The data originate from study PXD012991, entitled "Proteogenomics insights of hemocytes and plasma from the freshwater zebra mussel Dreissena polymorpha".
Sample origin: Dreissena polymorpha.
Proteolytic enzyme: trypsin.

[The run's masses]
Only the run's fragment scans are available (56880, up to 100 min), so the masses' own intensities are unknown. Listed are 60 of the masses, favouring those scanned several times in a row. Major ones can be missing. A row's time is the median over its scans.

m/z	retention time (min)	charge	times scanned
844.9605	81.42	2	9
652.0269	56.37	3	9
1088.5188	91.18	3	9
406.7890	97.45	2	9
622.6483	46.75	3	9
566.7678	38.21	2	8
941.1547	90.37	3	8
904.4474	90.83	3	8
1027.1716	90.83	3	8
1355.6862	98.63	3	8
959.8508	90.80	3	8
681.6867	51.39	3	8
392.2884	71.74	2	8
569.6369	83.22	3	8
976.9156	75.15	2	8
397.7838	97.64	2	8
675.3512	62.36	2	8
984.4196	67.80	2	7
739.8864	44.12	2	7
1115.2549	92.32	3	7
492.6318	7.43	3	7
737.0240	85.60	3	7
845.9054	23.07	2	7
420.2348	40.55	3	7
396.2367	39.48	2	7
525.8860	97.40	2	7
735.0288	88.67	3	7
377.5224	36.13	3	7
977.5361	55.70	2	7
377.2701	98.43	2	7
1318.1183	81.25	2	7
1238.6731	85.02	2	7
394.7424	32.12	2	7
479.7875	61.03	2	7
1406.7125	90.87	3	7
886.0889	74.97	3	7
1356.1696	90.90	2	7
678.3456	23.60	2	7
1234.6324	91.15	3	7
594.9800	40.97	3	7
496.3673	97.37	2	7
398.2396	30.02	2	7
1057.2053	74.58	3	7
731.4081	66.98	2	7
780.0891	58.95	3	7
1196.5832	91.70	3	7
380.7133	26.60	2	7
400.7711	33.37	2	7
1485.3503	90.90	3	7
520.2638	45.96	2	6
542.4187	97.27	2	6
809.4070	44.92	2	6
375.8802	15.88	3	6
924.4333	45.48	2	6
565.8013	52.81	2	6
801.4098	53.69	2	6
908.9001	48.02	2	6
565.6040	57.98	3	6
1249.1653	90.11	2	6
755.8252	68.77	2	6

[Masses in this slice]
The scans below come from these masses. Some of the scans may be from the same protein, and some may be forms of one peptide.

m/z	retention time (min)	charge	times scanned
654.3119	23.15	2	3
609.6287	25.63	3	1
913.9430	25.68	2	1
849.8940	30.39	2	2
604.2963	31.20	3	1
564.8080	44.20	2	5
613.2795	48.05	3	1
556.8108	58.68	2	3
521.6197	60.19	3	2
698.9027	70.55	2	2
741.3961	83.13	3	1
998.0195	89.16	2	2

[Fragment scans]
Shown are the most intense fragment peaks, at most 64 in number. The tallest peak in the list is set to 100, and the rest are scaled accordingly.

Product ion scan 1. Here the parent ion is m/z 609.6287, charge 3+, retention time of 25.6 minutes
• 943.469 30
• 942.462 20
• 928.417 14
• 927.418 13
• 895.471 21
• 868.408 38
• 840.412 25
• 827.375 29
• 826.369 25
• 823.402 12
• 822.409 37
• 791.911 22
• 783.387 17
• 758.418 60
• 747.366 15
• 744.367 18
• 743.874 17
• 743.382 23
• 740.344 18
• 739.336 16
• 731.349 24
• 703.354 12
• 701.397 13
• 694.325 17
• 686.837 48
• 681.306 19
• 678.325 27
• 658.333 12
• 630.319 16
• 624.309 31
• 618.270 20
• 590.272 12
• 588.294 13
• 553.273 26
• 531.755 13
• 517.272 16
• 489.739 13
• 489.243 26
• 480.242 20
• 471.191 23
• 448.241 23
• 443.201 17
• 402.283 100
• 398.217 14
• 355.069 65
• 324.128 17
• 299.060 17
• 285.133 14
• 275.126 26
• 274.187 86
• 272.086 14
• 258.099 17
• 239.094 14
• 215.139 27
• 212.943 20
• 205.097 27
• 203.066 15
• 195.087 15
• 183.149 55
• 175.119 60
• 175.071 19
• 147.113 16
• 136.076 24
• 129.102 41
First choice: FGEHFLHHGTM[Oxidation]DVRK
Reliability: 99%
Fragment assignments:
m/z 129.102: y1-H2O
m/z 147.113: y1
m/z 205.097: b2
m/z 324.128: int GEH
m/z 398.217: int HFL
m/z 402.283: y3
m/z 443.201: a4
m/z 448.241: y8-CH4SO^2+
m/z 471.191: b4
m/z 480.242: y8^2+
m/z 531.755: b9^2+
m/z 588.294: precursor-CH4SO^3+
m/z 590.272: a5
m/z 618.270: b5
m/z 701.397: y6-CH4SO
m/z 703.354: a6
m/z 731.349: b6
m/z 747.366: y12^2+
m/z 758.418: y7-CH4SO
m/z 822.409: y7
m/z 840.412: y14^2+
m/z 868.408: b7
m/z 895.471: y8-CH4SO
m/z 942.462: y8-NH3

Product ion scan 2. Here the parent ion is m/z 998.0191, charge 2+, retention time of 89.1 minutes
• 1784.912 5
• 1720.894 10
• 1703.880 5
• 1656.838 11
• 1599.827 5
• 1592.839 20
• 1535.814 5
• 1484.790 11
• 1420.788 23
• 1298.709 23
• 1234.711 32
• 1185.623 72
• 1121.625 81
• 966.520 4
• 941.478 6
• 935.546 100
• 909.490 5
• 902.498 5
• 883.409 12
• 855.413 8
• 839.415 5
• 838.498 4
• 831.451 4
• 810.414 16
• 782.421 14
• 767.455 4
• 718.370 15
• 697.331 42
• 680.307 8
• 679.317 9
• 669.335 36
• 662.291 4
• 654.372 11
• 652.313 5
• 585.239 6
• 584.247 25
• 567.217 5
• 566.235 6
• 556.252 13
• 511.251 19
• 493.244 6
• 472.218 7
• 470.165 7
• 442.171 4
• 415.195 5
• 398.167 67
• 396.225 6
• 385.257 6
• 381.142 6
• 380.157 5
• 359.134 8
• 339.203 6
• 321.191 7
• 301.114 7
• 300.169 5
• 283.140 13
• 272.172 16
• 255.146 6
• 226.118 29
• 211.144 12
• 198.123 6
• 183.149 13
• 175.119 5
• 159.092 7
First choice: IPQGDWIWPAIWM[Oxidation]LPR
Reliability: 99%
Fragment assignments:
m/z 159.092: imm. W
m/z 175.119: y1
m/z 183.149: a2
m/z 211.144: b2
m/z 255.146: y2-NH3
m/z 272.172: y2
m/z 283.140: int PQG
m/z 301.114: int QGD
m/z 321.191: b3-H2O
m/z 339.203: b3
m/z 359.134: int GDW
m/z 385.257: y3
m/z 396.225: b4
m/z 398.167: int PQGD
m/z 415.195: int DWI
m/z 472.218: int GDWI
m/z 493.244: b5-H2O
m/z 511.251: b5
m/z 584.247: int PQGDW
m/z 654.372: y5-CH4SO
m/z 669.335: a6
m/z 679.317: b6-H2O
m/z 680.307: b6-NH3
m/z 697.331: b6
m/z 718.370: y5
m/z 767.455: y6-CH4SO
m/z 782.421: a7
m/z 810.414: b7
m/z 831.451: y6
m/z 838.498: y7-CH4SO
m/z 902.498: y7
m/z 935.546: y8-CH4SO
m/z 941.478: y15^2+
m/z 1121.625: y9-CH4SO
m/z 1185.623: y9
m/z 1234.711: y10-CH4SO
m/z 1298.709: y10
m/z 1420.788: y11-CH4SO
m/z 1484.790: y11
m/z 1535.814: y12-CH4SO
m/z 1592.839: y13-CH4SO
m/z 1599.827: y12
m/z 1656.838: y13
m/z 1720.894: y14-CH4SO

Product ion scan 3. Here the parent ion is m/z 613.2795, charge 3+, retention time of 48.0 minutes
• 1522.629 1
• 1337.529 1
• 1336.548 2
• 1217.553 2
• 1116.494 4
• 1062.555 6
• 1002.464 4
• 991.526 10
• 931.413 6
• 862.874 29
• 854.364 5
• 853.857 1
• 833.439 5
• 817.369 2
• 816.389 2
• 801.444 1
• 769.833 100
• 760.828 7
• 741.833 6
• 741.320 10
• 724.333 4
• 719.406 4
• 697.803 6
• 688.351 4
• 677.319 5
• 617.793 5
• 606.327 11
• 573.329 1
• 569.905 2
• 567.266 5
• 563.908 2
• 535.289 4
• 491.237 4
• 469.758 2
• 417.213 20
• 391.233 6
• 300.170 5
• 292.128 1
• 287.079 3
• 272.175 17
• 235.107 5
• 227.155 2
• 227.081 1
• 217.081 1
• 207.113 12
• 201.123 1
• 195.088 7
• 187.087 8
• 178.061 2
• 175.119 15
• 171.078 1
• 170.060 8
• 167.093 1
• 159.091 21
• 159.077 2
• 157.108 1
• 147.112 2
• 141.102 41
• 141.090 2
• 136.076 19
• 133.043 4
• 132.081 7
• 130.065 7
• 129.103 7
First choice: IWGSC[Carbamidomethyl]TNADRWGC[Carbamidomethyl]VR
Reliability: 99%
Fragment assignments:
m/z 133.043: imm. C(cam)
m/z 157.108: y1-H2O
m/z 159.091: imm. W
m/z 175.119: y1
m/z 272.175: a2
m/z 300.170: b2
m/z 417.213: y6^2+
m/z 491.237: y4
m/z 567.266: y9^2+
m/z 617.793: y10^2+
m/z 677.319: y5
m/z 697.803: y11^2+
m/z 741.320: y12^2+
m/z 760.828: y13-H2O^2+
m/z 769.833: y13^2+
m/z 816.389: y6-NH3
m/z 853.857: y14-H2O^2+
m/z 854.364: y14-NH3^2+
m/z 862.874: y14^2+
m/z 931.413: y7-NH3
m/z 1002.464: y8-NH3
m/z 1116.494: y9-NH3
m/z 1217.553: y10-NH3
Probable second peptide in the scan: YAGTNIAGSPFK, charge 2, m/z 613.31; its peaks: y1 147.112, b2 235.107, b3 292.128, y3 391.233, y5 535.289, y6 606.327, y7 719.406, y10 991.526, y11 1062.555

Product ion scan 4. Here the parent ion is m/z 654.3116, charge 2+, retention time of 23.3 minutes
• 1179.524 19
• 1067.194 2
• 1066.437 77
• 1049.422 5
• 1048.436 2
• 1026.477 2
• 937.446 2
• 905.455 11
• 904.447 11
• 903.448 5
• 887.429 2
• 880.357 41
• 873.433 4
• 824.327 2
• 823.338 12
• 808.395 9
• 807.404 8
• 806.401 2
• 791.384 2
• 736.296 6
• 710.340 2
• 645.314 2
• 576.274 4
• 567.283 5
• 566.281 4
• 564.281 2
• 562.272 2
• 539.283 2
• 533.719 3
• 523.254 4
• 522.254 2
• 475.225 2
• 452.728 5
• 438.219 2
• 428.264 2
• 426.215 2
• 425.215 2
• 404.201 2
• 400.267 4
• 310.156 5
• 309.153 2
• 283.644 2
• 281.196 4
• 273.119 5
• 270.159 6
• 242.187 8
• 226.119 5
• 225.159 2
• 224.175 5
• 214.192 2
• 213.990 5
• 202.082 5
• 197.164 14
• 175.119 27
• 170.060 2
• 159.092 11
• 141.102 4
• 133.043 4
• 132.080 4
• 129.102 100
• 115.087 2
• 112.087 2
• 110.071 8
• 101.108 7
First choice: KIWGSC[Carbamidomethyl]TNADR
Reliability: 99%
Fragment assignments:
m/z 101.108: a1
m/z 112.087: imm. R-NH3
m/z 133.043: imm. C(cam)
m/z 159.092: imm. W
m/z 175.119: y1
m/z 214.192: a2
m/z 224.175: b2-H2O
m/z 225.159: b2-NH3
m/z 242.187: b2
m/z 273.119: y2-NH3
m/z 400.267: a3
m/z 428.264: b3
m/z 475.225: y4
m/z 533.719: y9^2+
m/z 576.274: y5
m/z 645.314: precursor-H2O^2+
m/z 736.296: y6
m/z 823.338: y7
m/z 880.357: y8
m/z 1048.436: y9-H2O
m/z 1049.422: y9-NH3
m/z 1066.437: y9
m/z 1179.524: y10

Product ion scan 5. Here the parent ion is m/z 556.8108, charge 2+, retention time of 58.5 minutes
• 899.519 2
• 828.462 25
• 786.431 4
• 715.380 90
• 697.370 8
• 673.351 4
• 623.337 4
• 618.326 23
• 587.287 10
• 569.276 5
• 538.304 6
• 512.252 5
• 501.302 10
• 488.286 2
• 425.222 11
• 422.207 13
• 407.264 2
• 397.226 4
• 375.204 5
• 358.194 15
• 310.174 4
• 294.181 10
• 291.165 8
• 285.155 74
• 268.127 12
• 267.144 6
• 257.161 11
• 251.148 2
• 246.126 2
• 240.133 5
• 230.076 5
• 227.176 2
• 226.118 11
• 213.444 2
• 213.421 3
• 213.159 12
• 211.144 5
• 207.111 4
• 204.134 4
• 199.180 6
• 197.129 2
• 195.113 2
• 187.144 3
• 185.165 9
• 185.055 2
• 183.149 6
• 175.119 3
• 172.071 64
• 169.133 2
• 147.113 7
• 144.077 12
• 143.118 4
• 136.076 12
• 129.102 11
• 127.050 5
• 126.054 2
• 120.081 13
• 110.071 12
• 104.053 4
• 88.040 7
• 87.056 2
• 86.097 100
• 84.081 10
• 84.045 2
First choice: NGILPPVMSGK
Reliability: 99%
Fragment assignments:
m/z 84.081: imm. K-NH3
m/z 86.097: imm. L/I
m/z 87.056: a1
m/z 104.053: imm. M
m/z 129.102: y1-H2O
m/z 144.077: a2
m/z 147.113: y1
m/z 169.133: int PV-CO
m/z 172.071: b2
m/z 183.149: int LP-CO
m/z 195.113: int PP
m/z 197.129: int PV
m/z 199.180: int IL-CO
m/z 204.134: y2
m/z 211.144: int LP
m/z 227.176: int IL
m/z 257.161: a3
m/z 267.144: b3-H2O
m/z 268.127: b3-NH3
m/z 285.155: b3
m/z 291.165: y3
m/z 294.181: int PPV
m/z 358.194: y7^2+
m/z 407.264: int LPPV
m/z 422.207: y4
m/z 425.222: int PPVM
m/z 512.252: int PPVMS
m/z 569.276: int PPVMSG
m/z 618.326: y6
m/z 697.370: y7-H2O
m/z 715.380: y7
m/z 828.462: y8

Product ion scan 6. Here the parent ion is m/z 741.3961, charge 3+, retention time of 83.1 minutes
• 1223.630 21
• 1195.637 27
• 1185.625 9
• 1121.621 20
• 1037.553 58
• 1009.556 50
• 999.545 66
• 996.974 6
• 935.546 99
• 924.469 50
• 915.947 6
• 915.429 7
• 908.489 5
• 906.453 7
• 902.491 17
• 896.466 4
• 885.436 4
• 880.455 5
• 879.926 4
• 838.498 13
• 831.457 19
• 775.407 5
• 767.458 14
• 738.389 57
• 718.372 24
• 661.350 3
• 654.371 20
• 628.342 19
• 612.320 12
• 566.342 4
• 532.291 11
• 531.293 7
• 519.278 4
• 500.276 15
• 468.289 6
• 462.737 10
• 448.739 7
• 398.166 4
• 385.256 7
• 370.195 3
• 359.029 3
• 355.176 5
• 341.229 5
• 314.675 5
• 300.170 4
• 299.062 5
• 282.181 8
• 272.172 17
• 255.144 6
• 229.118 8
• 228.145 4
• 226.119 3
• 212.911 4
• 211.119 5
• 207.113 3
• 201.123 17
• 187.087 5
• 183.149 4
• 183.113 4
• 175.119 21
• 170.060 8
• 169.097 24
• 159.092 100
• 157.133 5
Relative to scan 2, this peptide measures about 227.14 Da heavier. Shared peaks include that scan's y1, y2, y3, y5, y6, y7 and y9. Shifted by that mass: scan 2's b3 to 566.342 (b5 here), b5 to 738.389 (b7 here), b6 to 924.469 (b8 here), b7 to 1037.553 (b9 here).
First choice: ARIPQGDWIWPAIWM[Oxidation]LPR
Reliability: 99%
Fragment assignments:
m/z 159.092: imm. W
m/z 169.097: int PA
m/z 175.119: y1
m/z 211.119: b2-NH3
m/z 226.119: int PQ
m/z 228.145: b2
m/z 255.144: y2-NH3
m/z 272.172: y2
m/z 282.181: int PAI
m/z 300.170: int WI
m/z 341.229: b3
m/z 355.176: int WPA
m/z 385.256: y3
m/z 398.166: int PQGD
m/z 462.737: b8^2+
m/z 500.276: y8^2+
m/z 519.278: b9^2+
m/z 532.291: y4
m/z 566.342: b5
m/z 612.320: b10^2+
m/z 654.371: y5-CH4SO
m/z 718.372: y5
m/z 738.389: b7
m/z 767.458: y6-CH4SO
m/z 831.457: y6
m/z 838.498: y7-CH4SO
m/z 902.491: y7
m/z 906.453: b8-H2O
m/z 924.469: b8
m/z 935.546: y8-CH4SO
m/z 999.545: y8
m/z 1009.556: a9
m/z 1037.553: b9
m/z 1121.621: y9-CH4SO
m/z 1185.625: y9
m/z 1195.637: a10
m/z 1223.630: b10

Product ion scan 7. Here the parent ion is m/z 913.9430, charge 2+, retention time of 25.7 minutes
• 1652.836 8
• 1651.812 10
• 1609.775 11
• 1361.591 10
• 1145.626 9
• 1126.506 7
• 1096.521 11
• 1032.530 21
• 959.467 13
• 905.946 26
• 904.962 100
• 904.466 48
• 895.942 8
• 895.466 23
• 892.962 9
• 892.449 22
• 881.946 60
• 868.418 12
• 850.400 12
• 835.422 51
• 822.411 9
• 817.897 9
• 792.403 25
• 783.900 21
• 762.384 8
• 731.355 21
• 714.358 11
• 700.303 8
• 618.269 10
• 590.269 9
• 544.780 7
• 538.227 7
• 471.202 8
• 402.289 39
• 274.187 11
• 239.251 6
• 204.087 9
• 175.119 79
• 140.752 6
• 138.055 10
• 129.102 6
Same neutral mass as scan 1, in a different charge state and at about the same time. The peaks in common include scan 1's b4, b5, b6, b7, y3 and y7.
First choice: FGEHFLHHGTM[Oxidation]DVRK
Reliability: 90%
Fragment assignments:
m/z 129.102: y1-H2O
m/z 402.289: y3
m/z 471.202: b4
m/z 618.269: b5
m/z 731.355: b6
m/z 822.411: y7
m/z 850.400: b7-H2O
m/z 868.418: b7
m/z 881.946: precursor-CH4SO^2+
m/z 959.467: y8
m/z 1096.521: y9
m/z 1145.626: y10-CH4SO

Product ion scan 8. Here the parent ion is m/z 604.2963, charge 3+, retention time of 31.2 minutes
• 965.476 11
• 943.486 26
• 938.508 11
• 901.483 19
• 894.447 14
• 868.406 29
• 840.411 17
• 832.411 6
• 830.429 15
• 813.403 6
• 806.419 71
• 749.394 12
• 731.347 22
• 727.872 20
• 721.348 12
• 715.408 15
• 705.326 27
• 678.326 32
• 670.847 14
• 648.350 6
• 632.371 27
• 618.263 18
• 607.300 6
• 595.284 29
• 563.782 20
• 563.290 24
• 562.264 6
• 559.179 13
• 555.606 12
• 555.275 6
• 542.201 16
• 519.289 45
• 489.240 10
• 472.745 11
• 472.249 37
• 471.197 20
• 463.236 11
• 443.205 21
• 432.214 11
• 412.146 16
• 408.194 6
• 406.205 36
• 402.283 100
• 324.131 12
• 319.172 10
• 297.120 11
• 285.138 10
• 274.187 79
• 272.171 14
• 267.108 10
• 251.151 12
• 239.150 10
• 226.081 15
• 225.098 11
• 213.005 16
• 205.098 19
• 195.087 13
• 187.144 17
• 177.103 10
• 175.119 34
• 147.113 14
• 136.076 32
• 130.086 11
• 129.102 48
Compared with scan 1, the neutral mass is about 16.00 Da lighter. Shared peaks include that scan's b2, b4, b5, b6, b7, y1 and y3. Moved by the same mass, divided by the ion's charge: that scan's y7 to 806.419, y8^2+ to 472.249, y14^2+ to 832.411.
First choice: FGEHFLHHGTMDVRK
Reliability: 99%
Fragment assignments:
m/z 129.102: y1-H2O
m/z 130.086: y1-NH3
m/z 147.113: y1
m/z 177.103: a2
m/z 205.098: b2
m/z 324.131: int GEH
m/z 402.283: y3
m/z 443.205: a4
m/z 463.236: y8-H2O^2+
m/z 471.197: b4
m/z 472.249: y8^2+
m/z 555.275: y14^3+
m/z 618.263: b5
m/z 648.350: y5
m/z 670.847: y11^2+
m/z 731.347: b6
m/z 749.394: y6
m/z 806.419: y7
m/z 832.411: y14^2+
m/z 840.411: a7
m/z 868.406: b7
m/z 943.486: y8

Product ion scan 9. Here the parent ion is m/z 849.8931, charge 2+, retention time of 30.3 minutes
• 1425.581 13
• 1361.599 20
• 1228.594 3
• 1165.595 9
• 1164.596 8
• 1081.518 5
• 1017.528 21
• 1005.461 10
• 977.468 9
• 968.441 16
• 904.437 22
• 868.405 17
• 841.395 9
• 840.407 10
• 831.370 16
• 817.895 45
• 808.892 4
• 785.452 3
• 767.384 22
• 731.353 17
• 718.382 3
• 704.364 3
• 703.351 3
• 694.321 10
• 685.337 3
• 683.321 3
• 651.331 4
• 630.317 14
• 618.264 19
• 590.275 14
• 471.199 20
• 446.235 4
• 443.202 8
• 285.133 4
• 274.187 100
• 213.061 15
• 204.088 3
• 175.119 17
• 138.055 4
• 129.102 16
Against scan 1, this peptide measures about 128.09 Da lighter. Recurring here: that scan's b4, b5, b6 and b7. Shifted by that mass, divided by the ion's charge: that scan's y3 to 274.187 (y2 here), y7 to 694.321 (y6 here), y12^2+ to 683.321 (y11^2+ here).
First choice: FGEHFLHHGTM[Oxidation]DVR
Reliability: 99%
Fragment assignments:
m/z 175.119: y1
m/z 274.187: y2
m/z 285.133: int HF
m/z 443.202: a4
m/z 471.199: b4
m/z 590.275: a5
m/z 618.264: b5
m/z 630.317: y6-CH4SO
m/z 651.331: y11-CH4SO^2+
m/z 683.321: y11^2+
m/z 694.321: y6
m/z 703.351: a6
m/z 731.353: b6
m/z 817.895: precursor-CH4SO^2+
m/z 831.370: y7
m/z 841.395: precursor-NH3^2+
m/z 868.405: b7
m/z 904.437: y8-CH4SO
m/z 968.441: y8
m/z 977.468: a8
m/z 1005.461: b8
m/z 1081.518: y9
m/z 1164.596: y10-CH4SO
m/z 1165.595: y10-CH4SO iso1
m/z 1228.594: y10
m/z 1361.599: b12-CH4SO
m/z 1425.581: b12

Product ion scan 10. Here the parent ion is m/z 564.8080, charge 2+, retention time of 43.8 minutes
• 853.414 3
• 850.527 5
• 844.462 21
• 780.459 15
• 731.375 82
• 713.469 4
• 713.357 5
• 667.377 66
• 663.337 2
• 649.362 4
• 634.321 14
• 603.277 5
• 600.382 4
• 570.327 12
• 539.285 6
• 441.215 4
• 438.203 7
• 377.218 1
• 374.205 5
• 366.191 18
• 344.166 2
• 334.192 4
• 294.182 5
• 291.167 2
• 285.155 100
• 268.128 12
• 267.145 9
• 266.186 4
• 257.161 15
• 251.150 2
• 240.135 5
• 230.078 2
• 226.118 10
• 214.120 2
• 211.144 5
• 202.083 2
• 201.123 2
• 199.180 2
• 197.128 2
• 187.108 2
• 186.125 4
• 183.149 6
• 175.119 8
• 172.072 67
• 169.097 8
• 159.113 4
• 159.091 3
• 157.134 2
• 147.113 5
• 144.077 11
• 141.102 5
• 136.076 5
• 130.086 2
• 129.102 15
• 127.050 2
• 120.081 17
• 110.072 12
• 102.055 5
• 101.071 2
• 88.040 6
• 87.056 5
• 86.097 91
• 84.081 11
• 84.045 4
Compared with scan 5, the neutral mass is about 15.99 Da heavier. The peaks in common include that scan's b2, b3, y1 and y3. Shifted by that mass, divided by the ion's charge: that scan's y4 to 438.203, y6 to 634.321, y7 to 731.375, y7^2+ to 366.191, y8 to 844.462.
First choice: NGILPPVM[Oxidation]SGK
Reliability: 99%
Fragment assignments:
m/z 84.081: imm. K-NH3
m/z 86.097: imm. L/I
m/z 87.056: a1
m/z 129.102: y1-H2O
m/z 130.086: y1-NH3
m/z 144.077: a2
m/z 147.113: y1
m/z 172.072: b2
m/z 183.149: int LP-CO
m/z 186.125: y2-H2O
m/z 187.108: y2-NH3
m/z 197.128: int PV
m/z 211.144: int LP
m/z 257.161: a3
m/z 267.145: b3-H2O
m/z 268.128: b3-NH3
m/z 285.155: b3
m/z 291.167: y3
m/z 294.182: int PPV
m/z 334.192: y7-CH4SO^2+
m/z 344.166: int PVM[Oxidation]
m/z 366.191: y7^2+
m/z 374.205: y4-CH4SO
m/z 438.203: y4
m/z 441.215: int PPVM[Oxidation]
m/z 570.327: y6-CH4SO
m/z 634.321: y6
m/z 667.377: y7-CH4SO
m/z 713.357: y7-H2O
m/z 731.375: y7
m/z 780.459: y8-CH4SO
m/z 844.462: y8

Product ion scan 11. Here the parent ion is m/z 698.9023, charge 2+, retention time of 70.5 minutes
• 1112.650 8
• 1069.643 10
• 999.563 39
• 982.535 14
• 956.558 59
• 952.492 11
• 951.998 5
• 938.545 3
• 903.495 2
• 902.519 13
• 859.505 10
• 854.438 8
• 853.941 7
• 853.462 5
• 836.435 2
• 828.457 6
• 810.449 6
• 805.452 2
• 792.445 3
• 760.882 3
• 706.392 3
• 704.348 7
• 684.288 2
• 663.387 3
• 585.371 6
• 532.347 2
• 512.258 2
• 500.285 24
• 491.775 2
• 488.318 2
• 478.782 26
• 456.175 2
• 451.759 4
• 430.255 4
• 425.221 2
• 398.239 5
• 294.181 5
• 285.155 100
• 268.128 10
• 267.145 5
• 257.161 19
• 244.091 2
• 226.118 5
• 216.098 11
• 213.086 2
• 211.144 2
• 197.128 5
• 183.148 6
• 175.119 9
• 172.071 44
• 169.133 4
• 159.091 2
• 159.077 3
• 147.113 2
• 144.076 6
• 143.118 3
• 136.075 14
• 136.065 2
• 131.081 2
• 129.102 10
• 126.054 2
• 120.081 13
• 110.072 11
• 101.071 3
Compared with scan 5, this peptide measures about 284.18 Da heavier. Shared peaks include scan 5's b2, b3 and y1. Moved by the same mass, divided by the ion's charge: that scan's y2 to 488.318 (y4 here), y4 to 706.392 (y6 here), y6 to 902.519 (y8 here), y7 to 999.563 (y9 here), y7^2+ to 500.285 (y9^2+ here).
First choice: NGILPPVMSGK[Carbamyl]LK
Reliability: 85%
Close rivals: something else, 15%
Fragment assignments:
m/z 129.102: y1-H2O
m/z 144.076: a2
m/z 147.113: y1
m/z 169.133: int PV-CO
m/z 172.071: b2
m/z 183.148: int LP-CO
m/z 197.128: int PV
m/z 211.144: int LP
m/z 257.161: a3
m/z 267.145: b3-H2O
m/z 268.128: b3-NH3
m/z 285.155: b3
m/z 294.181: int PPV
m/z 398.239: b4
m/z 425.221: int PPVM
m/z 451.759: y8^2+
m/z 488.318: y4
m/z 491.775: y9-NH3^2+
m/z 500.285: y9^2+
m/z 706.392: y6
m/z 805.452: y7
m/z 902.519: y8
m/z 982.535: y9-NH3
m/z 999.563: y9
m/z 1112.650: y10

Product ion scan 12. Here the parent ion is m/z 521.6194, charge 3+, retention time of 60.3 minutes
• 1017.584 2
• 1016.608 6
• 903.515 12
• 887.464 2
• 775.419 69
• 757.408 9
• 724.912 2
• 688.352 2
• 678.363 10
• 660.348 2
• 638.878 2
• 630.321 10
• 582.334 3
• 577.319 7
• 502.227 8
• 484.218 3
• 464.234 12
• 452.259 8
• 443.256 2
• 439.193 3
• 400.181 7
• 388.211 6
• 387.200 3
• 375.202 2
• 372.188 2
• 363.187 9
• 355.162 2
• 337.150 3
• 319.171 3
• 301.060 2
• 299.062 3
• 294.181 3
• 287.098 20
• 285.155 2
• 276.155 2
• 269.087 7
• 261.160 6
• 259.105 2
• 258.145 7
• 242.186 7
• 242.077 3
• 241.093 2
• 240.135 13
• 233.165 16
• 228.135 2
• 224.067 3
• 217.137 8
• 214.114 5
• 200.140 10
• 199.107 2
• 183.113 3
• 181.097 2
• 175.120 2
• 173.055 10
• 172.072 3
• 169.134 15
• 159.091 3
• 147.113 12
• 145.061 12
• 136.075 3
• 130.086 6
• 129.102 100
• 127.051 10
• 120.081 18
First choice: N[Deamidated]GNLFLKPTLTSEK
Reliability: 85%
Close rivals: NGN[Deamidated]LFLKPTLTSEK, 10%
Fragment assignments, assuming the first:
m/z 120.081: imm. F
m/z 129.102: y1-H2O
m/z 130.086: y1-NH3
m/z 145.061: a2
m/z 147.113: y1
m/z 172.072: int GN
m/z 173.055: b2
m/z 181.097: int PT-H2O
m/z 199.107: int PT
m/z 200.140: int NL-CO
m/z 228.135: int NL
m/z 233.165: int LF-CO
m/z 242.186: int LK
m/z 258.145: y2-H2O
m/z 259.105: a3
m/z 261.160: int LF
m/z 269.087: b3-H2O
m/z 276.155: y2
m/z 285.155: int GNL
m/z 287.098: b3
m/z 363.187: y3
m/z 372.188: a4
m/z 375.202: int NLF
m/z 388.211: y7^2+
m/z 400.181: b4
m/z 443.256: y8-H2O^2+
m/z 452.259: y8^2+
m/z 464.234: y4
m/z 577.319: y5
m/z 582.334: y10^2+
m/z 638.878: y11^2+
m/z 678.363: y6
m/z 757.408: y7-H2O
m/z 775.419: y7
m/z 903.515: y8
m/z 1016.608: y9

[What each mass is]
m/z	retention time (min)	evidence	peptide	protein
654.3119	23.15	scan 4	KIWGSC[Carbamidomethyl]TNADR	GH16 domain-containing protein (A0A9D4DRI8)
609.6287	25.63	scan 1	FGEHFLHHGTM[Oxidation]DVRK	GH16 domain-containing protein (A0A9D4DRI8)
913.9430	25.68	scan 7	FGEHFLHHGTM[Oxidation]DVRK	GH16 domain-containing protein (A0A9D4DRI8)
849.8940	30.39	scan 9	FGEHFLHHGTM[Oxidation]DVR	GH16 domain-containing protein (A0A9D4DRI8)
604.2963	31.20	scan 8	FGEHFLHHGTMDVRK	GH16 domain-containing protein (A0A9D4DRI8)
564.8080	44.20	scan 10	NGILPPVM[Oxidation]SGK	GH16 domain-containing protein (A0A9D4DRI8)
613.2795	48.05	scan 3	IWGSC[Carbamidomethyl]TNADRWGC[Carbamidomethyl]VR	GH16 domain-containing protein (A0A9D4DRI8)
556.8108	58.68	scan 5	NGILPPVMSGK	GH16 domain-containing protein (A0A9D4DRI8)
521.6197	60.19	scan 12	N[Deamidated]GNLFLKPTLTSEK (site uncertain)	GH16 domain-containing protein (A0A9D4DRI8)
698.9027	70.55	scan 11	NGILPPVMSGK[Carbamyl]LK	GH16 domain-containing protein (A0A9D4DRI8)
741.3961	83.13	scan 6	ARIPQGDWIWPAIWM[Oxidation]LPR	GH16 domain-containing protein (A0A9D4DRI8)
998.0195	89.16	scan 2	IPQGDWIWPAIWM[Oxidation]LPR	GH16 domain-containing protein (A0A9D4DRI8)

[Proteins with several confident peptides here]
- Scans 1, 2, 3, 4, 5, 6, 7, 8, 9, 10, 11 and 12: 9 peptides of GH16 domain-containing protein (DPMN_188878, A0A9D4DRI8). These scans cover residues 193-236, 240-252 and 266-283 of its 473 residues.